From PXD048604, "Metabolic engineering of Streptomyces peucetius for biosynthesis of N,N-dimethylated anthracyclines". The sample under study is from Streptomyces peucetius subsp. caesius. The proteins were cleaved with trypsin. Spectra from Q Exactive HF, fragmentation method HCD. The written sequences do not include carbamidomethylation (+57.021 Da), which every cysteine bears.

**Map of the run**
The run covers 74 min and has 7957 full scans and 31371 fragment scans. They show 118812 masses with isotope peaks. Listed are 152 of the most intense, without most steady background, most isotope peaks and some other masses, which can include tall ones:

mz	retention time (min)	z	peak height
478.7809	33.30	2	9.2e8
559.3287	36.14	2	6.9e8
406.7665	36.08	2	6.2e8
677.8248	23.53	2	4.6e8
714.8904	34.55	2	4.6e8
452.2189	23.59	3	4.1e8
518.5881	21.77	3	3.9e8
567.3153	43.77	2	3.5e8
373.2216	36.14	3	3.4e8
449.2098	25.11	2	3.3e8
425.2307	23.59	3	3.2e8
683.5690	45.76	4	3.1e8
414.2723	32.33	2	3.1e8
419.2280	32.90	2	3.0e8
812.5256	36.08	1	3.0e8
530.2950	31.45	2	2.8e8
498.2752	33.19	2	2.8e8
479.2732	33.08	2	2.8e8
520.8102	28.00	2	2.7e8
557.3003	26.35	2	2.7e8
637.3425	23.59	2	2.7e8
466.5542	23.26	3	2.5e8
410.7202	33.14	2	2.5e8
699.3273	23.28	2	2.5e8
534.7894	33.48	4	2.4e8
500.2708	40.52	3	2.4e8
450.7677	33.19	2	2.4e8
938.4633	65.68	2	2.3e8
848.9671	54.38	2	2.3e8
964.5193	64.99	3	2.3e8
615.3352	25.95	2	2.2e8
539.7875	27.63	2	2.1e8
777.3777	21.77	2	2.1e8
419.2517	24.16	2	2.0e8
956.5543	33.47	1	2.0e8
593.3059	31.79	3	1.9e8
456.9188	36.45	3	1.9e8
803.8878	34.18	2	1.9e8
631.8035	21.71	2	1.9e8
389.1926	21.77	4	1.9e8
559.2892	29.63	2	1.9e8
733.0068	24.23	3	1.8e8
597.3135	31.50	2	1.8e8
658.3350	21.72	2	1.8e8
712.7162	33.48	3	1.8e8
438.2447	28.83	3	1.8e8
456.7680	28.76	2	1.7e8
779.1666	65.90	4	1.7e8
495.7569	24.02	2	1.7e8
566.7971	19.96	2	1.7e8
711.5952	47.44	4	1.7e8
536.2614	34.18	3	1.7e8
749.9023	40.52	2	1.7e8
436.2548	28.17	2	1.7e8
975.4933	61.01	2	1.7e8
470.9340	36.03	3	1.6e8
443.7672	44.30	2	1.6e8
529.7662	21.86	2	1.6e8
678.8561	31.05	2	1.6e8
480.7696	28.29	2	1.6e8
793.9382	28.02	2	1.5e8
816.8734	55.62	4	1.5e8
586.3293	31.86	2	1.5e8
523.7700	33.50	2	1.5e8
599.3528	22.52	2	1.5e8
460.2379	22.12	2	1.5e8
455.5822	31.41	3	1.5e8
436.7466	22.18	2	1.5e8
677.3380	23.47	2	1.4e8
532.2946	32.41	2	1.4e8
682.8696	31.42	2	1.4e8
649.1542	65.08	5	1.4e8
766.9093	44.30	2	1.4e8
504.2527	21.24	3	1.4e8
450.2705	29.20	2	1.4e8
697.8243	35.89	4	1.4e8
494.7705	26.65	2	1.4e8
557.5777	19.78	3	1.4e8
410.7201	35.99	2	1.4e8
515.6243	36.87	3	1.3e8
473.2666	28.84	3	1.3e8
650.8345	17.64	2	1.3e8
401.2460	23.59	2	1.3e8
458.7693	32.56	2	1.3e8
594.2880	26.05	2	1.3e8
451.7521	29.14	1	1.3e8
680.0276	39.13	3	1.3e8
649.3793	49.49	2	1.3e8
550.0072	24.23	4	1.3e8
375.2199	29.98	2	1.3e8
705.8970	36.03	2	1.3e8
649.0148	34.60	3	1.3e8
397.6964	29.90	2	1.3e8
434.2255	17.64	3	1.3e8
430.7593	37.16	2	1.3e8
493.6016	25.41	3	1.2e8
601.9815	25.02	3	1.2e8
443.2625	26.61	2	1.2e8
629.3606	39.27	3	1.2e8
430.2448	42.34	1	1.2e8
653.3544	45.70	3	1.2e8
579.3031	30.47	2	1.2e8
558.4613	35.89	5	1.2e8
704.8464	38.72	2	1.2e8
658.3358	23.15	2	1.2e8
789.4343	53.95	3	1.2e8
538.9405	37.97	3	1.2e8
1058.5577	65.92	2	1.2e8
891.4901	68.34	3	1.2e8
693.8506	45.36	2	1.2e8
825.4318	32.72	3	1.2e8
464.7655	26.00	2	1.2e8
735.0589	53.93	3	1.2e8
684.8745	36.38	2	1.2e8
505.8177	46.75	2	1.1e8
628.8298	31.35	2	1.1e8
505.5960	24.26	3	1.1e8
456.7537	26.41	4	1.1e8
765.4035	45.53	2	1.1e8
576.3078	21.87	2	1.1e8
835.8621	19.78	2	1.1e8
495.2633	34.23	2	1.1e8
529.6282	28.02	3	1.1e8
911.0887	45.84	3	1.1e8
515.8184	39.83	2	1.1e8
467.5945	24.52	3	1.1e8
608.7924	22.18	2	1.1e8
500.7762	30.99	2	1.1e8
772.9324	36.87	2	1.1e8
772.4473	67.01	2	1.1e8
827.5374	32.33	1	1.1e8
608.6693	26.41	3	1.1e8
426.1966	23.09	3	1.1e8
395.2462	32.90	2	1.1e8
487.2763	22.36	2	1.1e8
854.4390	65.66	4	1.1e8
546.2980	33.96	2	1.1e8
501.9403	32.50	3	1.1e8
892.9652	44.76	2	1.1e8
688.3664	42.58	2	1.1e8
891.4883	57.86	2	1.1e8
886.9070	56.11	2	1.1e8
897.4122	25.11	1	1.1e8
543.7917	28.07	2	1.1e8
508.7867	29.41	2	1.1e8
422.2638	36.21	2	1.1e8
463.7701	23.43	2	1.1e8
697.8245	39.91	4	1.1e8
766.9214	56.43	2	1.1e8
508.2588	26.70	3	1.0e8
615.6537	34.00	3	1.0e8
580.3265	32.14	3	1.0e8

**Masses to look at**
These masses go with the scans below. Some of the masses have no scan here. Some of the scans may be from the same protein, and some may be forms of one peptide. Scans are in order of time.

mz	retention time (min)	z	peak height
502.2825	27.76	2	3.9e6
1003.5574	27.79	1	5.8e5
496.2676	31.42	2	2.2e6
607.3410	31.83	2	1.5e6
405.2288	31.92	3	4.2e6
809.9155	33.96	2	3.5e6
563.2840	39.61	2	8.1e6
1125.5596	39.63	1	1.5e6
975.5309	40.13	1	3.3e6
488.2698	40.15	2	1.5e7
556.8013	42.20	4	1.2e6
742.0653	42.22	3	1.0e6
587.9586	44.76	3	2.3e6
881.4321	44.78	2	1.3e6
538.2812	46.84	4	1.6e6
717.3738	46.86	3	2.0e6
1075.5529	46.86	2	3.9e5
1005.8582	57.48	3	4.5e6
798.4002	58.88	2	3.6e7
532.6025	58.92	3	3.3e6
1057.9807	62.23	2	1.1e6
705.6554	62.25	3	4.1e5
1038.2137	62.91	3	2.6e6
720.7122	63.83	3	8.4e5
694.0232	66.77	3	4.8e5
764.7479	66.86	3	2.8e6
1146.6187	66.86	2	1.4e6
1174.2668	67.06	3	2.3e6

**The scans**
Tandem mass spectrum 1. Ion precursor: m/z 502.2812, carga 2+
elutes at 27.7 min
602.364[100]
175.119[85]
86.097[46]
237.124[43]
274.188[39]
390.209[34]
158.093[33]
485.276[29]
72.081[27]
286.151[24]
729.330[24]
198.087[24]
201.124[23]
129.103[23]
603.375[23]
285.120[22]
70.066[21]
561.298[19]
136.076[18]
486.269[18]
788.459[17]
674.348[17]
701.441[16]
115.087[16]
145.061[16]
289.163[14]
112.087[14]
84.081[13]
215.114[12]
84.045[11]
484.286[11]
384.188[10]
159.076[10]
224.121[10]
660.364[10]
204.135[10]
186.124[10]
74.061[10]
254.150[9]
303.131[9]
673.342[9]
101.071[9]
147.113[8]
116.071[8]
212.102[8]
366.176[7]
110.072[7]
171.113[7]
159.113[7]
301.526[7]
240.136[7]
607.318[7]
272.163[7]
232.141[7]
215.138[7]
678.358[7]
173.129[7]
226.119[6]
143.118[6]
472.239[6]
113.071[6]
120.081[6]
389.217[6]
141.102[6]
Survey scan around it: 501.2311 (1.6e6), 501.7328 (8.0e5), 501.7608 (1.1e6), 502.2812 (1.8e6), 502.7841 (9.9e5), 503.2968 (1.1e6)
Peak annotations:
mz,ion
72.081,imm(V)
74.061,imm(T)
86.097,imm(L/I)
112.087,imm(R-NH3)
145.061,b2
158.093,y1-NH3
159.076,SA internal
175.119,y1
198.087,b3-H2O
215.114,y2-NH3
215.138,LT internal
232.141,y2
254.150,LTG-H2O internal
272.163,LTG internal
285.120,b4-H2O
289.163,y3
303.131,b4
384.188,b5-H2O
390.209,y4
486.269,y5-NH3
602.364,y6
788.459,y8
Possible identities:
- GSASVVLTGGR, probability 99%

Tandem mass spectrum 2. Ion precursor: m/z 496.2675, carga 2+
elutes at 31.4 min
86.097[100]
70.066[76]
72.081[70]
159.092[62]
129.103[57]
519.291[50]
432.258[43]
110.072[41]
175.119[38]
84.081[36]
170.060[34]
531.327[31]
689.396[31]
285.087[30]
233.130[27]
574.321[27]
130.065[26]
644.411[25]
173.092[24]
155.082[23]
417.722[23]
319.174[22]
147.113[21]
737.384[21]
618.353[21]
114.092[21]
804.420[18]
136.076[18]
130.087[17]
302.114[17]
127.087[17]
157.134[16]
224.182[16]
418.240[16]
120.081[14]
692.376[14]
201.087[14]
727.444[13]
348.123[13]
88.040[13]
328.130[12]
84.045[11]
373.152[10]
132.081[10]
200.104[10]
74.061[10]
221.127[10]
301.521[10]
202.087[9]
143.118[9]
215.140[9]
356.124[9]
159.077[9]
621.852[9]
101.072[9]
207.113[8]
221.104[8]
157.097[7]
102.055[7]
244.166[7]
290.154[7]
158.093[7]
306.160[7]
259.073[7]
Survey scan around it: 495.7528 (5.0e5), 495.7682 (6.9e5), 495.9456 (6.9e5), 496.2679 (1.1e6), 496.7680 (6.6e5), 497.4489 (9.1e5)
Peak annotations:
mz,ion
84.081,imm(K-NH3)
86.097,imm(L/I)
88.040,imm(D)
158.093,y1-NH3
175.119,y1
259.073,b2-H2O
348.123,b3
418.240,y3
531.327,y4
644.411,y5
Possible identities:
- [Acetyl]-M[Oxidation]SALIDKR, probability 95%

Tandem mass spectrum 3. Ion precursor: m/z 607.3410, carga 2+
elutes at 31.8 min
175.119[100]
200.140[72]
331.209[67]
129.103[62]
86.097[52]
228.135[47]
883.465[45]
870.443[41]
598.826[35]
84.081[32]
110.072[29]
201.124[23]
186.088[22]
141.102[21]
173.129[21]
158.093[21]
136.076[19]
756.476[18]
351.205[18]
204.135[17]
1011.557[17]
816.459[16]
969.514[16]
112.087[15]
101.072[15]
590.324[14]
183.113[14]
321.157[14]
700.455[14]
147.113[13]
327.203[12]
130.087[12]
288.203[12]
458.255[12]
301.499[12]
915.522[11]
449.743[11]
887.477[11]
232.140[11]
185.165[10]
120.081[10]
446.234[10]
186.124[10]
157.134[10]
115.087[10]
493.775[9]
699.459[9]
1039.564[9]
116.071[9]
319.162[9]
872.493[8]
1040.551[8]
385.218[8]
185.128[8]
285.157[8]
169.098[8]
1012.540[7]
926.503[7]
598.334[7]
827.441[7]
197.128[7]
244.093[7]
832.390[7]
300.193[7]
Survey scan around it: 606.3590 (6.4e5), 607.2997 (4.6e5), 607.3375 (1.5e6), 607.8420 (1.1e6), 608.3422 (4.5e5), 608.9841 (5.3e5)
Peak annotations:
mz,ion
86.097,imm(L/I)
112.087,imm(R-NH3)
158.093,y1-NH3
175.119,y1
200.140,a2
228.135,b2
327.203,b3
331.209,y3
351.205,y6^2
385.218,EVR internal
446.234,y4
493.775,y9^2
598.334,p-H2O^2
598.826,p-NH3^2
870.443,y8-NH3
883.465,b8
887.477,y8
969.514,y9-NH3
1011.557,a10
1039.564,b10
Possible identities:
- NLVGEVRDGVR, probability 90%

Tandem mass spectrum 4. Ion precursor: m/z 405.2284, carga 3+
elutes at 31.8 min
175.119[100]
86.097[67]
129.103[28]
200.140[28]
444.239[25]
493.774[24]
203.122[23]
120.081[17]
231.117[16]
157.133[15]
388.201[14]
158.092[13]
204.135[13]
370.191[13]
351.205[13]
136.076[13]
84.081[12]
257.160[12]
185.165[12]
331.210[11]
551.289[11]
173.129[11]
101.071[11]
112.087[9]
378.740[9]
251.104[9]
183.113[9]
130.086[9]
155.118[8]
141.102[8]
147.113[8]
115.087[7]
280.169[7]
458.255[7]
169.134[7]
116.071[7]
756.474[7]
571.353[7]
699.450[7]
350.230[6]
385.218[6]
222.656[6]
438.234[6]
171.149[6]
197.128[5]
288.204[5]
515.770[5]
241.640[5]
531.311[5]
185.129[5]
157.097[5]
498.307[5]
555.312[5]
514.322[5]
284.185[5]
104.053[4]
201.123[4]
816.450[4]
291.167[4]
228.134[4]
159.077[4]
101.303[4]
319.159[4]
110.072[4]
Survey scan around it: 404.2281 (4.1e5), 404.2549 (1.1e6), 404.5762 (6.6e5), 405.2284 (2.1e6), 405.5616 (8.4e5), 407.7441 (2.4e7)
Same neutral mass as scan 3, in a different charge state and at about the same time. Shared peaks include that scan's b2, y1, y3, y6^2 and y9^2.
Peak annotations:
mz,ion
86.097,imm(L/I)
112.087,imm(R-NH3)
158.092,y1-NH3
175.119,y1
200.140,a2
228.134,b2
257.160,y2-NH3
331.210,y3
351.205,y6^2
385.218,EVR internal
444.239,y8^2
493.774,y9^2
Possible identities:
- NLVGEVRDGVR, probability 99%

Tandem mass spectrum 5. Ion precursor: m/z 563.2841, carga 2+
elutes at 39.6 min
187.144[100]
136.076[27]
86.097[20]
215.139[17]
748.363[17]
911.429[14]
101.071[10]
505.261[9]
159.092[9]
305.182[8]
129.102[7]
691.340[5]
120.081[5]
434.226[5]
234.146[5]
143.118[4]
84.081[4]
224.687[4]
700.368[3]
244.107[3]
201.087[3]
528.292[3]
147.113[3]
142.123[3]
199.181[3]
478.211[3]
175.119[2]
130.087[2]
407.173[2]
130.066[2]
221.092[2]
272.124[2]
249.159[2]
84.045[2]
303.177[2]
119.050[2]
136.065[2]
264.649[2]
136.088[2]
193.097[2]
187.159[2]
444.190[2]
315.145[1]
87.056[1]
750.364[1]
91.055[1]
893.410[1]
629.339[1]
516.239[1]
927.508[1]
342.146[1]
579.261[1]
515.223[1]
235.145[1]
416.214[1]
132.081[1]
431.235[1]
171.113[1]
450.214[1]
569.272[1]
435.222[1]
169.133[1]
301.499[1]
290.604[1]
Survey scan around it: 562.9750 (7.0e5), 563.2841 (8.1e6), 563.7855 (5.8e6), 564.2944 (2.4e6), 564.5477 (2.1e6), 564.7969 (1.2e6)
Peak annotations:
mz,ion
84.045,imm(E-H2O)
84.081,imm(K-NH3)
86.097,imm(L/I)
129.102,y1-H2O
130.087,y1-NH3
136.076,imm(Y)
147.113,y1
159.092,imm(W)
187.144,a2
193.097,YG-CO internal
201.087,AE internal
215.139,b2
221.092,YG internal
234.146,y2
244.107,GW internal
272.124,AEA internal
305.182,y3
315.145,GWA internal
407.173,YGW internal
416.214,y4-H2O
434.226,y4
435.222,b4
444.190,GWAE internal
478.211,YGWA internal
505.261,y5
691.340,y6
748.363,y7
893.410,y8-H2O
911.429,y8
Possible identities:
- TLYGWAEASK, probability 99%

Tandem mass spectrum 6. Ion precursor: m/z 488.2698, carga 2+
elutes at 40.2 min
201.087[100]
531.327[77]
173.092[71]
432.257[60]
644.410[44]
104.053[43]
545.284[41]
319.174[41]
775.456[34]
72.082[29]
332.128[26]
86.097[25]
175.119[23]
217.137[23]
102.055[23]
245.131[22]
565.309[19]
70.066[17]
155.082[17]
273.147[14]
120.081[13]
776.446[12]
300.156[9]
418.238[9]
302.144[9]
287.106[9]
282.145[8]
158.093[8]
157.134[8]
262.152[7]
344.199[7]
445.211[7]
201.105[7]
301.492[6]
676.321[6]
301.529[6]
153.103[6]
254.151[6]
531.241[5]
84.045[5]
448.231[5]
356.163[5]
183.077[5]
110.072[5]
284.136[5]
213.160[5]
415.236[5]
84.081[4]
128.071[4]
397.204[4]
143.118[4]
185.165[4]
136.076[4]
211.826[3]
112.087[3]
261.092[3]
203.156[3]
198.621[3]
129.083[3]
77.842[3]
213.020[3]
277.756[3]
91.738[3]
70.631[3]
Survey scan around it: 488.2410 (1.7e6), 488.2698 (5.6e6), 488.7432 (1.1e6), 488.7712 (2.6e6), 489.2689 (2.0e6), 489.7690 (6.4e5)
Relative to scan 2, the neutral mass is about 16.00 Da lighter. The peaks in common include scan 2's y1, y3, y4 and y5. Moved by the same mass: that scan's b3 to 332.128.
Peak annotations:
mz,ion
84.081,imm(K-NH3)
86.097,imm(L/I)
104.053,imm(M)
112.087,imm(R-NH3)
158.093,y1-NH3
175.119,y1
261.092,b2
332.128,b3
418.238,y3
445.211,b4
531.327,y4
644.410,y5
Possible identities:
- [Acetyl]-MSALIDKR, probability 95%

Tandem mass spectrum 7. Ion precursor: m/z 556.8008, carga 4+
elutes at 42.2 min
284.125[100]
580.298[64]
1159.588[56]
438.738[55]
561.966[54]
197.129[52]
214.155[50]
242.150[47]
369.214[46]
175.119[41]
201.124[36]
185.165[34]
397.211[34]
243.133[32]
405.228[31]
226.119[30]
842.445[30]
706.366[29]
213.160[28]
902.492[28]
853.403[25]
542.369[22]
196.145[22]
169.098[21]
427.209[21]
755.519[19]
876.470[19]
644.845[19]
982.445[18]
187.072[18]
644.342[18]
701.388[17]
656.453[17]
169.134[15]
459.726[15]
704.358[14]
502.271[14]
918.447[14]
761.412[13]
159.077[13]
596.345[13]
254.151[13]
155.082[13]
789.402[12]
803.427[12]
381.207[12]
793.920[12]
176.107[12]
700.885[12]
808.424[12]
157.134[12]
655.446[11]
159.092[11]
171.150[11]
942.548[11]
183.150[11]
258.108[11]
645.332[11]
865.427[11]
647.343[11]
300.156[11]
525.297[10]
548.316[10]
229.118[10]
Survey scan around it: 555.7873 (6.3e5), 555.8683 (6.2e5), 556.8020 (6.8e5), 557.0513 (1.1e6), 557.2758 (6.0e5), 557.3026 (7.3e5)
Peak annotations:
mz,ion
159.077,a2
187.072,b2
226.119,AGP internal
284.125,PAD internal
300.156,b3
397.211,IPAD internal
438.738,y9^2
561.966,y17^3
580.298,y12^2
644.342,y13^2
644.845,y13^2 isotope
645.332,y7-H2O
700.885,y14^2
701.388,y14^2 isotope
793.920,y16^2
842.445,y17^2
876.470,y9
1159.588,y12
Possible identities:
- ADIQIPADIKPADGRFGAGPSK, probability 90%

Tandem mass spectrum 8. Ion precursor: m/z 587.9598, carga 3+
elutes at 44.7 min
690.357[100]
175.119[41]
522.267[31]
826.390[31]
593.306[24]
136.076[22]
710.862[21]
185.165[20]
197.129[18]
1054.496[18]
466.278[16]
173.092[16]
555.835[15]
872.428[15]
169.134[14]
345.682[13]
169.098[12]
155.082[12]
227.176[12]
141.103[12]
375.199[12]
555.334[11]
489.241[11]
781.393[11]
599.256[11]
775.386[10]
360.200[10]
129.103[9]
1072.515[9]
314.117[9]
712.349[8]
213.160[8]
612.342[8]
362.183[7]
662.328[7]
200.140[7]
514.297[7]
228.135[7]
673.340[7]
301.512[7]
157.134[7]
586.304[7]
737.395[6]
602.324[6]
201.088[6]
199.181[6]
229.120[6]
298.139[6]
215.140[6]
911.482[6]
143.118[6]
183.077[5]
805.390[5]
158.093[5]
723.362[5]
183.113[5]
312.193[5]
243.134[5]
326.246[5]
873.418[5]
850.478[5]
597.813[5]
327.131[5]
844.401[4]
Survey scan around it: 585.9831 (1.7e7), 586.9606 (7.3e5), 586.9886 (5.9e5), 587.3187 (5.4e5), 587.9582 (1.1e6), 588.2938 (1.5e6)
Peak annotations:
mz,ion
141.103,PA-CO internal
158.093,y1-NH3
169.098,PA internal
173.092,a2
175.119,y1
183.077,b2-H2O
200.140,LN-CO internal
201.088,b2
228.135,LN internal
229.120,ID internal
314.117,b3-H2O
345.682,y6^2
375.199,y3
522.267,y4
593.306,y5
599.256,b5-H2O
690.357,y6
712.349,b6-H2O
781.393,y13^2
805.390,y7
826.390,b7-H2O
844.401,b7
1054.496,b9-H2O
1072.515,b9
Possible identities:
- EAMERLNIDPAFAER, probability 99%

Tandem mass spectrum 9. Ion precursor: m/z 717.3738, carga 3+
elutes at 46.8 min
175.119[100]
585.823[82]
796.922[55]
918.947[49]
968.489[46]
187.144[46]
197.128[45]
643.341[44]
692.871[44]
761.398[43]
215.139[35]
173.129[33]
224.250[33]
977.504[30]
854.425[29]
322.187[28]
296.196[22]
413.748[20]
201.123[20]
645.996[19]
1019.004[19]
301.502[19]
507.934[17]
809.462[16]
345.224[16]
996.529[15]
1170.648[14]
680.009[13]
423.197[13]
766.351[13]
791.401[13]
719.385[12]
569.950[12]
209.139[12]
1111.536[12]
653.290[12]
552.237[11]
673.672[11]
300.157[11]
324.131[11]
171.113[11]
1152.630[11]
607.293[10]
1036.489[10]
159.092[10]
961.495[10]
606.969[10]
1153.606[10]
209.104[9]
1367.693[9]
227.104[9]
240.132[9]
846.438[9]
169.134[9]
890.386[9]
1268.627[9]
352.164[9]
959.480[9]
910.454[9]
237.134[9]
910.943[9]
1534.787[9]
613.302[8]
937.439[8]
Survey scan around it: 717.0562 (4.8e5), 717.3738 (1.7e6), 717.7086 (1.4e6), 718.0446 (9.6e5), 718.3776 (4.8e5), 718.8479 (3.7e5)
Peak annotations:
mz,ion
159.092,imm(W)
173.129,TV-CO internal
175.119,y1
187.144,a2
197.128,b2-H2O
201.123,TV internal
209.104,AH internal
209.139,HV-CO internal
215.139,b2
237.134,HV internal
296.196,b3-H2O
324.131,DAH internal
352.164,HVD internal
413.748,y7^2
423.197,DAHV internal
585.823,y10^2
643.341,y11^2
645.996,y17^3
692.871,y12^2
761.398,y13^2
796.922,y14^2
809.462,y7-NH3
854.425,y15^2
910.454,y16-NH3^2
918.947,y16^2
959.480,y17-H2O^2
968.489,y17^2
1019.004,y18^2
1152.630,y10-H2O
1153.606,y10-NH3
1170.648,y10
1268.627,y11-NH3
1367.693,y12-NH3
Possible identities:
- ITVEDAHVDWSAPALRVDR, probability 99%

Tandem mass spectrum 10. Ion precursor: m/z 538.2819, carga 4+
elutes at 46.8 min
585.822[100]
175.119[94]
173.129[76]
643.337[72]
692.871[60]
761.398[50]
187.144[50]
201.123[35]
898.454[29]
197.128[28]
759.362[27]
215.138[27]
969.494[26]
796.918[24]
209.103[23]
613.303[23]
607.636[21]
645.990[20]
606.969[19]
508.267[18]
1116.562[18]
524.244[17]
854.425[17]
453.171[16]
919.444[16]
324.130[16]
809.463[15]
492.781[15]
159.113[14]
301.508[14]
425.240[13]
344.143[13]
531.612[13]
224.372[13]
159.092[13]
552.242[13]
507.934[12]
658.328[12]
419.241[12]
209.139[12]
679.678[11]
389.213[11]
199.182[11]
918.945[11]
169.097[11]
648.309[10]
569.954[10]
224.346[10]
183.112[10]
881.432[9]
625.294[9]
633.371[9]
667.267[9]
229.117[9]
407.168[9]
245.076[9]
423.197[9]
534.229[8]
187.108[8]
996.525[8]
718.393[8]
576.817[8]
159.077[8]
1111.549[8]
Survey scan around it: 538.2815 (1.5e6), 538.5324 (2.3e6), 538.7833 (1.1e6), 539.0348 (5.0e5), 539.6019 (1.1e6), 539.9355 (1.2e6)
Same neutral mass as scan 9, at another charge and at about the same time. Shared peaks include scan 9's y10^2, y11^2, y12^2, y13^2, y14^2, y15^2, y16^2 and y17^3.
Peak annotations:
mz,ion
159.077,SA internal
159.092,imm(W)
169.097,AP internal
173.129,TV-CO internal
175.119,y1
183.112,TV-H2O internal
187.144,a2
197.128,b2-H2O
201.123,TV internal
209.103,AH internal
215.138,b2
229.117,VE internal
245.076,ED internal
324.130,DAH internal
344.143,VED internal
389.213,y3
423.197,DAHV internal
425.240,b4-H2O
453.171,EDAH internal
492.781,y9^2
507.934,y13^3
508.267,y13^3 isotope
531.612,y14^3
569.954,y15^3
576.817,y10-H2O^2
585.822,y10^2
643.337,y11^2
645.990,y17^3
679.678,y18^3
692.871,y12^2
761.398,y13^2
796.918,y14^2
809.463,y7-NH3
854.425,y15^2
918.945,y16^2
919.444,y16^2 isotope
Possible identities:
- ITVEDAHVDWSAPALRVDR, probability 99%

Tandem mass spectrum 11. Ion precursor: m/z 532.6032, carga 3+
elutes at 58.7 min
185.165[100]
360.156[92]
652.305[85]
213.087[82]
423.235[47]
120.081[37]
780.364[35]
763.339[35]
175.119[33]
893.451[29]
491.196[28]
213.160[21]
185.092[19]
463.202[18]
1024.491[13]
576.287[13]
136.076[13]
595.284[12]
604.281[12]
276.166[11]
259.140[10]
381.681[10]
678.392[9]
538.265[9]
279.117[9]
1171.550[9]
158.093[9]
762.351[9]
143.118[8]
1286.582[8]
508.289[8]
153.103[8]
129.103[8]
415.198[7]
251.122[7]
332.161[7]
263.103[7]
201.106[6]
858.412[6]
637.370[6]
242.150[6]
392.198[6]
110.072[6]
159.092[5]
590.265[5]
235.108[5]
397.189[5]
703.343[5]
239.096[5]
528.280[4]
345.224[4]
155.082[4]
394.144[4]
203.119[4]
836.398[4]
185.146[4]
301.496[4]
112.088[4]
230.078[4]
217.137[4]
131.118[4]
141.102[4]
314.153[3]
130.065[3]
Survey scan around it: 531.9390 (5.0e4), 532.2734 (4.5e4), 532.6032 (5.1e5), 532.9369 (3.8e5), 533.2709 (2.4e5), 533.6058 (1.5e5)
Peak annotations:
mz,ion
112.088,imm(R-NH3)
120.081,imm(F)
158.093,y1-NH3
175.119,y1
185.092,PD-CO internal
185.165,a2
203.119,y3-H2O^2
213.087,PD internal
213.160,b2
230.078,GGD internal
235.108,DF-CO internal
242.150,LQ internal
251.122,FM-CO internal
259.140,y2-NH3
263.103,DF internal
276.166,y2
279.117,FM internal
360.156,PDF internal
381.681,y7-H2O^2
392.198,FML internal
394.144,DFM internal
423.235,y3
491.196,PDFM internal
538.265,y4
595.284,y5
604.281,PDFML internal
652.305,y6
703.343,b6
762.351,y7-H2O
763.339,y7-NH3
780.364,y7
893.451,y8
1024.491,y9
1171.550,y10
1286.582,y11
Possible identities:
- VIPDFMLQGGDFTR, probability 99%

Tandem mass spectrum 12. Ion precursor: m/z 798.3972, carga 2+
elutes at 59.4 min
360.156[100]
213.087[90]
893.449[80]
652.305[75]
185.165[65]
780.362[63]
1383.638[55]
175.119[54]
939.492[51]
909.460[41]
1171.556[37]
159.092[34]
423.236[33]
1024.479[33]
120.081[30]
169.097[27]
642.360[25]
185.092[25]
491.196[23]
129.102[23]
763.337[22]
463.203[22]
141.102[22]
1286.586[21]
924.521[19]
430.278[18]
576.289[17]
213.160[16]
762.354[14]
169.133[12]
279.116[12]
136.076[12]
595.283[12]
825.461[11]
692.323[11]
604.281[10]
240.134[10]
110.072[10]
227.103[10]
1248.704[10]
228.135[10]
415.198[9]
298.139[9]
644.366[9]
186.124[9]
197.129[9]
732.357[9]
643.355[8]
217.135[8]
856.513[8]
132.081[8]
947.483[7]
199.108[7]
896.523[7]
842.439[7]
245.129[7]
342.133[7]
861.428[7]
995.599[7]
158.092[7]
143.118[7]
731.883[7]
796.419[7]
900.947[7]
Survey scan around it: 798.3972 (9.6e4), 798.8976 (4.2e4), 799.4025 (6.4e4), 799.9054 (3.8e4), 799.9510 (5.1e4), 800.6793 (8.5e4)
The same neutral mass as scan 11, in a different charge state. The peaks in common include scan 11's y3, y5, y6, y7, y8, y9, y10 and y11.
Peak annotations:
mz,ion
120.081,imm(F)
158.092,y1-NH3
175.119,y1
185.092,PD-CO internal
185.165,a2
213.087,PD internal
213.160,b2
279.116,FM internal
360.156,PDF internal
423.236,y3
491.196,PDFM internal
595.283,y5
604.281,PDFML internal
652.305,y6
692.323,y12^2
762.354,y7-H2O
763.337,y7-NH3
780.362,y7
893.449,y8
1024.479,y9
1171.556,y10
1286.586,y11
1383.638,y12
Possible identities:
- VIPDFMLQGGDFTR, probability 99%

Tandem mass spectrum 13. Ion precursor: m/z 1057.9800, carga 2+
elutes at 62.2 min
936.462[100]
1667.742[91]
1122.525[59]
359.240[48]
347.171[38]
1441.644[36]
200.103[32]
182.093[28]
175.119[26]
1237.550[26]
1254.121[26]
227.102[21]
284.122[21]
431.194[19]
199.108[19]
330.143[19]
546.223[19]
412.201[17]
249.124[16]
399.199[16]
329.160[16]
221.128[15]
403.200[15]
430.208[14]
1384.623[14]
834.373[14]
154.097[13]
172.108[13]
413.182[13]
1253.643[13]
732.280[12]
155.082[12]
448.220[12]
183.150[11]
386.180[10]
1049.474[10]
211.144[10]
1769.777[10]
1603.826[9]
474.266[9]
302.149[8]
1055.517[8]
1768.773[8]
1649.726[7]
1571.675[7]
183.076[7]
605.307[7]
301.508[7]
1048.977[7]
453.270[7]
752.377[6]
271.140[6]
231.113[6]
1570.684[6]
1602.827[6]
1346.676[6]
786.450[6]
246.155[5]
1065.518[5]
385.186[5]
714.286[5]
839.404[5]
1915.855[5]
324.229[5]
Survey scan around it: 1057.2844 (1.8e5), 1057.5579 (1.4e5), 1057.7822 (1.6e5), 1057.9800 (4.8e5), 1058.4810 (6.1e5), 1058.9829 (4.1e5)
Peak annotations:
mz,ion
172.108,a2
175.119,y1
182.093,b2-H2O
183.076,b2-NH3
199.108,TP internal
200.103,b2
221.128,FT-CO internal
227.102,PE internal
231.113,FT-H2O internal
246.155,y2
249.124,FT internal
284.122,PEG internal
329.160,b3-H2O
330.143,b3-NH3
347.171,b3
359.240,y3
430.208,b4-H2O
431.194,b4-NH3
448.220,b4
474.266,y4
546.223,PEGFD internal
605.307,y5
752.377,y6
834.373,y15^2
839.404,y7
936.462,y8
1048.977,p-H2O^2
1049.474,p-NH3^2
1122.525,y10
1237.550,y11
1384.623,y12
1441.644,y13
1570.684,y14
1571.675,y14 isotope
1649.726,y15-H2O
1667.742,y15
1768.773,y16
1769.777,y16 isotope
1915.855,y17
Possible identities:
- QAFTPEGFDGEPSFMDLAR, probability 99%

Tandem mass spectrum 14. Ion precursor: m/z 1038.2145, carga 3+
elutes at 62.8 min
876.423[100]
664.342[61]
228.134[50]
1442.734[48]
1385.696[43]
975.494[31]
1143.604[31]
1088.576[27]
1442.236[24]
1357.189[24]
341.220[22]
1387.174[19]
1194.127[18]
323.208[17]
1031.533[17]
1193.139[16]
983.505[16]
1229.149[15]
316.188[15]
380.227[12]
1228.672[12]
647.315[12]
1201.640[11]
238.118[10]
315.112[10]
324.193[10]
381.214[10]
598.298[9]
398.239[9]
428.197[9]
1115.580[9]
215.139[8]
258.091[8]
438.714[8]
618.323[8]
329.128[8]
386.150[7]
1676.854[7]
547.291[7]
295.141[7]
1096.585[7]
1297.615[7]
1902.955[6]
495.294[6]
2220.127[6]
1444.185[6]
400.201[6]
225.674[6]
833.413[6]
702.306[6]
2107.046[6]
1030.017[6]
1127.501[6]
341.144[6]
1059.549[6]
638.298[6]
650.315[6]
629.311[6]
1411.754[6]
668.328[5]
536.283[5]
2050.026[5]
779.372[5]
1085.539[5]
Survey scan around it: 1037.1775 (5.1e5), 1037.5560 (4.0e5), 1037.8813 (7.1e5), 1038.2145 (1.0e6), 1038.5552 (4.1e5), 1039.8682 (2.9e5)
Peak annotations:
mz,ion
215.139,TL internal
228.134,b2
258.091,PC internal
315.112,GPC internal
323.208,b3-H2O
324.193,b3-NH3
329.128,PCA internal
341.144,PDQ internal
341.220,b3
380.227,b4-H2O
381.214,b4-NH3
386.150,GPCA internal
398.239,b4
428.197,LGPC internal
438.714,y7^2
495.294,b5
536.283,y4
638.298,b6-NH3
647.315,y5-NH3
664.342,y5
702.306,PDQFVD internal
779.372,y6
876.423,y7
975.494,y8
1030.017,y18^2
1031.533,p-H2O^3
1059.549,b21-H2O^2
1088.576,y9
1143.604,y21^2
1193.139,y22^2
1201.640,y10
1228.672,y23^2
1357.189,y25^2
1385.696,y26^2
1442.236,y27^2
1442.734,y27^2 isotope
1676.854,y15
1902.955,y17
Possible identities:
- QVLGPCAVGGLRPEYGPGTLLVPDQFVDR as its M+2 isotope, probability 99%

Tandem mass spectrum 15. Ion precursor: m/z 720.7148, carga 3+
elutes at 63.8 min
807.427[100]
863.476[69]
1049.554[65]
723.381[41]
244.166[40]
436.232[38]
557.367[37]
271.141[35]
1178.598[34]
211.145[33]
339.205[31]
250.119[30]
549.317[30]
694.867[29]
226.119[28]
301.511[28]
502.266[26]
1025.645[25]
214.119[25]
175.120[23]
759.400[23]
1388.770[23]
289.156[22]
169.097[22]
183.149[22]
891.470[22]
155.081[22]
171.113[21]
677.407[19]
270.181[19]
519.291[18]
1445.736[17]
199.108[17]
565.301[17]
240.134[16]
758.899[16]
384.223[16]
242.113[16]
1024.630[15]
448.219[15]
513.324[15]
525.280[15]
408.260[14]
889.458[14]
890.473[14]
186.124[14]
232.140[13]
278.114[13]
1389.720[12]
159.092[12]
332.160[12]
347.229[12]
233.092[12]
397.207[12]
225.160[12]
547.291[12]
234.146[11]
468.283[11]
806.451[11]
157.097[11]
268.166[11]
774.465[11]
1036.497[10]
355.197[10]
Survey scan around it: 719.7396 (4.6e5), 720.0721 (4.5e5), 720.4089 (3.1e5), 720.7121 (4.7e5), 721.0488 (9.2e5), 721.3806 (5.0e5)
Peak annotations:
mz,ion
155.081,GP internal
157.097,GV internal
159.092,imm(W)
169.097,PA internal
171.113,b2
175.120,y1
183.149,PL-CO internal
186.124,VN-CO internal
211.145,PL internal
214.119,VN internal
226.119,PAG internal
232.140,y2
250.119,NY-CO internal
268.166,GPL internal
270.181,b3
271.141,GVN internal
278.114,NY internal
332.160,YPA internal
339.205,y6^2
384.223,b4
397.207,GPLE internal
436.232,y4
519.291,a5
525.280,y9^2
547.291,b5
549.317,y5
565.301,PAGPLE internal
677.407,y6
694.867,y12^2
723.381,y13^2
758.899,y14^2
759.400,y14^2 isotope
806.451,y7
807.427,y15^2
863.476,y8
891.470,b17^2
1049.554,y9
1178.598,y10
1445.736,y13
Possible identities:
- LGVNYPAGPLEWGEKLGFGR, probability 99%

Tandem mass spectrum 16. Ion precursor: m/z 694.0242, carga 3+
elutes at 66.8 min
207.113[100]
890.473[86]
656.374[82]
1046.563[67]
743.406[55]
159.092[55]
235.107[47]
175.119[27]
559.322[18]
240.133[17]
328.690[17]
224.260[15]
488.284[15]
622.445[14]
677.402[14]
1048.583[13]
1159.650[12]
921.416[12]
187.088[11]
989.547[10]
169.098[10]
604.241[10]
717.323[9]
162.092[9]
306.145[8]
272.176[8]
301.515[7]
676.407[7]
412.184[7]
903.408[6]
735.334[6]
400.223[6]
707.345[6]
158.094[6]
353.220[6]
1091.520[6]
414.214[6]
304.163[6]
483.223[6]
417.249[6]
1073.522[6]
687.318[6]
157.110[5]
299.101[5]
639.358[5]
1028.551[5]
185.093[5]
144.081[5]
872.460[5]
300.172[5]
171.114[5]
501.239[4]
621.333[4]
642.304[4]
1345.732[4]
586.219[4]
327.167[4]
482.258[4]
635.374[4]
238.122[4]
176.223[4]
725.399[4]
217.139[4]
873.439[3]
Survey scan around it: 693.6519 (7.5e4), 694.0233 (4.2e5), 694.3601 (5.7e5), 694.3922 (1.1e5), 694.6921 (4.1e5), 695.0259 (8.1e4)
Peak annotations:
mz,ion
157.110,y1-H2O
158.094,y1-NH3
159.092,imm(W)
169.098,PA internal
171.114,GL internal
175.119,y1
185.093,SP internal
207.113,a2
235.107,b2
240.133,PAA internal
272.176,LW-CO internal
300.172,LW internal
304.163,y2
306.145,b3
327.167,SPAA internal
328.690,y6^2
353.220,PAAL internal
400.223,y3-NH3
414.214,GGLW internal
417.249,y3
488.284,y4
559.322,y5
604.241,b7-H2O
656.374,y6
717.323,b8-H2O
725.399,y7-H2O
735.334,b8
743.406,y7
872.460,y8-H2O
873.439,y8-NH3
890.473,y8
903.408,b9-H2O
921.416,b9
989.547,y9
1028.551,y10-H2O
1046.563,y10
1073.522,b11-H2O
1091.520,b11
1159.650,y11
1345.732,y12
Possible identities:
- SFASDGGLWIGVFSPAALER, probability 99%

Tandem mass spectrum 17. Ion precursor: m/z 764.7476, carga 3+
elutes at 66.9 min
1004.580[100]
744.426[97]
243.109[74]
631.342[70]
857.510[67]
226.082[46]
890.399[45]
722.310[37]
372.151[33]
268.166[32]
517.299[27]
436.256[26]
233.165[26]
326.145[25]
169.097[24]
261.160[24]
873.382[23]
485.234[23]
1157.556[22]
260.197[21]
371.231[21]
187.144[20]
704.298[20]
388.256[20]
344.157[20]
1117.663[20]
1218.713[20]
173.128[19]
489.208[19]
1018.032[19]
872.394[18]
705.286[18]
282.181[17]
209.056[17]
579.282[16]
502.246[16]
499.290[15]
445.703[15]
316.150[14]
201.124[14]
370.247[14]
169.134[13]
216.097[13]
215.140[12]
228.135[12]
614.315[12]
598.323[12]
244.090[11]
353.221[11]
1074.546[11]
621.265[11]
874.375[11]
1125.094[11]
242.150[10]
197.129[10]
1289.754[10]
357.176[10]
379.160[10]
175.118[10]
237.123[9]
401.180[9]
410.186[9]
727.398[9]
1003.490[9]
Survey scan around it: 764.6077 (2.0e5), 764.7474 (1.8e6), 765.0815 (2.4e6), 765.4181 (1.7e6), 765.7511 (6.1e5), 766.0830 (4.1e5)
Peak annotations:
mz,ion
169.097,PA internal
187.144,TL-CO internal
197.129,TL-H2O internal
215.140,TL internal
216.097,NT internal
226.082,b2-NH3
228.135,LN internal
233.165,LF-CO internal
242.150,QL internal
243.109,b2
260.197,y2
261.160,LF internal
282.181,PAL internal
326.145,b3-H2O
344.157,b3
353.221,PALA internal
357.176,LNE internal
370.247,y3-H2O
371.231,y3-NH3
372.151,NEQ internal
379.160,TYN internal
388.256,y3
485.234,LNEQ internal
489.208,b4-H2O
499.290,y4-H2O
517.299,y4
614.315,y5-NH3
621.265,b5
631.342,y5
704.298,b6-H2O
705.286,b6-NH3
722.310,b6
727.398,y6-NH3
744.426,y6
857.510,y7
872.394,b8-H2O
873.382,b8-NH3
890.399,b8
1003.490,b9
1004.580,y8
1117.663,y9
1157.556,b11-H2O
1218.713,y10
1289.754,y11
Possible identities:
- NQTYNTPALATLFLLNEQLK, probability 99%

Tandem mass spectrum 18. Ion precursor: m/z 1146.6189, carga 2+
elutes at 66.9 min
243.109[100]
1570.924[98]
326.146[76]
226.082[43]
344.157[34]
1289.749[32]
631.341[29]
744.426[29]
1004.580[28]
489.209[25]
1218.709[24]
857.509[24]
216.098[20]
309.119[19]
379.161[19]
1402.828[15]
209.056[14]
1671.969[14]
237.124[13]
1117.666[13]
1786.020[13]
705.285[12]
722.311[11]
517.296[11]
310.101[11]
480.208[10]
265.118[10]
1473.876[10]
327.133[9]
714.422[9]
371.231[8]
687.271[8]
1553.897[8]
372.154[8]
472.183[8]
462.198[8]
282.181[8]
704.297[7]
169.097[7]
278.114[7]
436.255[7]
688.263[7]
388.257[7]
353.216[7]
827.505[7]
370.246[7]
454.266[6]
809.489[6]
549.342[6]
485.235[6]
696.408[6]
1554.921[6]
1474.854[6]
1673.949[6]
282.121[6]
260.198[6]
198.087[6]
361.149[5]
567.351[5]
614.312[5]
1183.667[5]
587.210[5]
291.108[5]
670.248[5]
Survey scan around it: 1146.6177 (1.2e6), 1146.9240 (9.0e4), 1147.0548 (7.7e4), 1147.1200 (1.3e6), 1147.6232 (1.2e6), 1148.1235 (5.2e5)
Same neutral mass as scan 17, in a different charge state and at about the same time. Shared peaks include that scan's y4, y5, y6, y7, y8, y9, y10 and y11.
Peak annotations:
mz,ion
169.097,PA internal
198.087,NT-H2O internal
216.098,NT internal
226.082,b2-NH3
237.124,TY-CO internal
243.109,b2
260.198,y2
265.118,TY internal
278.114,YN internal
282.181,PAL internal
326.146,b3-H2O
327.133,b3-NH3
344.157,b3
353.216,PALA internal
361.149,TYN-H2O internal
370.246,y3-H2O
371.231,y3-NH3
372.154,NEQ internal
379.161,TYN internal
388.257,y3
454.266,PALAT internal
480.208,TYNT internal
485.235,LNEQ internal
489.209,b4-H2O
517.296,y4
567.351,PALATL internal
614.312,y5-NH3
631.341,y5
704.297,b6-H2O
705.285,b6-NH3
722.311,b6
744.426,y6
857.509,y7
1004.580,y8
1117.666,y9
1218.709,y10
1289.749,y11
1402.828,y12
1473.876,y13
1553.897,y14-NH3
1570.924,y14
1671.969,y15
1786.020,y16
Possible identities:
- NQTYNTPALATLFLLNEQLK, probability 99%

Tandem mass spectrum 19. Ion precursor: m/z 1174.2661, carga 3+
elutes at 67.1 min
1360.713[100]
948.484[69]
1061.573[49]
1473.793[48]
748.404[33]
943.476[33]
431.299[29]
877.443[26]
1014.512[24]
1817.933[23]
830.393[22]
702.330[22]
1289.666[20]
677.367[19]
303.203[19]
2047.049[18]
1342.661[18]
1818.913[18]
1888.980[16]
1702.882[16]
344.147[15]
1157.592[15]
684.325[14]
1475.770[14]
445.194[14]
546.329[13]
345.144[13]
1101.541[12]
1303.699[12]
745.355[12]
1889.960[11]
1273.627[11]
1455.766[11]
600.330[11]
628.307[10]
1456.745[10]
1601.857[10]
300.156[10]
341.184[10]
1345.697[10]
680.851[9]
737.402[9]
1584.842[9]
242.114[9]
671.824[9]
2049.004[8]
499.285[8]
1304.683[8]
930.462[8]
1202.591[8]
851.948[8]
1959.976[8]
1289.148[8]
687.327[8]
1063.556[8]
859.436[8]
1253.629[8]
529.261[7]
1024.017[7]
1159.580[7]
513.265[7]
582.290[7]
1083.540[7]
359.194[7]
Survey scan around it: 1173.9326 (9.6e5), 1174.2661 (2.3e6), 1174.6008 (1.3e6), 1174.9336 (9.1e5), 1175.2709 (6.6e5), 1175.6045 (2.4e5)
Peak annotations:
mz,ion
300.156,IGE internal
303.203,y3
341.184,ETK-H2O internal
344.147,b3
359.194,ETK internal
431.299,y4
445.194,b4
499.285,KEQI internal
546.329,y5
628.307,b12-H2O^2
671.824,b13-H2O^2
677.367,y6
680.851,y13^2
684.325,b6-H2O
702.330,b6
737.402,y14^2
748.404,y7
830.393,b7
851.948,y16^2
859.436,y8-H2O
877.443,y8
930.462,y9-H2O
943.476,b8
948.484,y9
1014.512,b9
1024.017,y20^2
1061.573,y10
1083.540,b10-H2O
1101.541,b10
1159.580,y23^2
1202.591,b11
1253.629,y25^2
1273.627,b12
1289.148,y26^2
1303.699,y12
1342.661,b13-H2O
1345.697,y27^2
1360.713,y13
1455.766,y14-H2O
1456.745,b14-NH3
1473.793,y14
1584.842,y15-NH3
1601.857,y15
1702.882,b17
1817.933,y17
1888.980,y18
1959.976,y19
2047.049,y20
Possible identities:
- DVETKEQIASTASISAADTQIGELIAEAMDKVGK as its M+1 isotope, probability 99%

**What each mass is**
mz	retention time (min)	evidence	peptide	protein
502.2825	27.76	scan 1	GSASVVLTGGR	-
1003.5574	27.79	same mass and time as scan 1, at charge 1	GSASVVLTGGR	-
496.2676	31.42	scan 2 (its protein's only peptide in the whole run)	[Acetyl]-M[Oxidation]SALIDKR	M36 family metallopeptidase (A0ABY6IGW2) (rests on one peptide)
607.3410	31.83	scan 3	NLVGEVRDGVR	serC
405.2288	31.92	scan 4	NLVGEVRDGVR	serC
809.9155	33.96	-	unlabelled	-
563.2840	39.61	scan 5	TLYGWAEASK	serC
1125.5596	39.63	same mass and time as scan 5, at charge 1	TLYGWAEASK	serC
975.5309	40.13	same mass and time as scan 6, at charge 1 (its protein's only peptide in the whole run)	[Acetyl]-MSALIDKR	M36 family metallopeptidase (A0ABY6IGW2) (rests on one peptide)
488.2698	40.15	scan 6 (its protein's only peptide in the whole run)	[Acetyl]-MSALIDKR	M36 family metallopeptidase (A0ABY6IGW2) (rests on one peptide)
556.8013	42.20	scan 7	ADIQIPADIKPADGRFGAGPSK	serC
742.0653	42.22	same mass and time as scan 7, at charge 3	ADIQIPADIKPADGRFGAGPSK	serC
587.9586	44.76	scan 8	EAMERLNIDPAFAER	-
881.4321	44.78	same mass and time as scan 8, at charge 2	EAMERLNIDPAFAER	-
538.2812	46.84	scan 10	ITVEDAHVDWSAPALRVDR	-
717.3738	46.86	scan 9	ITVEDAHVDWSAPALRVDR	-
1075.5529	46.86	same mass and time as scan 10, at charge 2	ITVEDAHVDWSAPALRVDR	-
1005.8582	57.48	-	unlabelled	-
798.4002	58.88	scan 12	VIPDFMLQGGDFTR	-
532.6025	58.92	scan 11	VIPDFMLQGGDFTR	-
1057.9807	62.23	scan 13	QAFTPEGFDGEPSFMDLAR	-
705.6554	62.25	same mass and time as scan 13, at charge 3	QAFTPEGFDGEPSFMDLAR	-
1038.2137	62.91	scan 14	QVLGPCAVGGLRPEYGPGTLLVPDQFVDR as its M+2 isotope	-
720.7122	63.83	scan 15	LGVNYPAGPLEWGEKLGFGR	-
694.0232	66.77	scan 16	SFASDGGLWIGVFSPAALER	serC
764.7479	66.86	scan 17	NQTYNTPALATLFLLNEQLK	serC
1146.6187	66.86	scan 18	NQTYNTPALATLFLLNEQLK	serC
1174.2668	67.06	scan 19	DVETKEQIASTASISAADTQIGELIAEAMDKVGK as its M+1 isotope	-

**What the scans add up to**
- Scans 3, 4, 5, 7, 16, 17 and 18: 5 peptides of Phosphoserine aminotransferase (serC, A0ABY6I9B9). These scans cover residues 2-23, 51-61, 197-216, 243-262 and 283-292 of its 372 residues.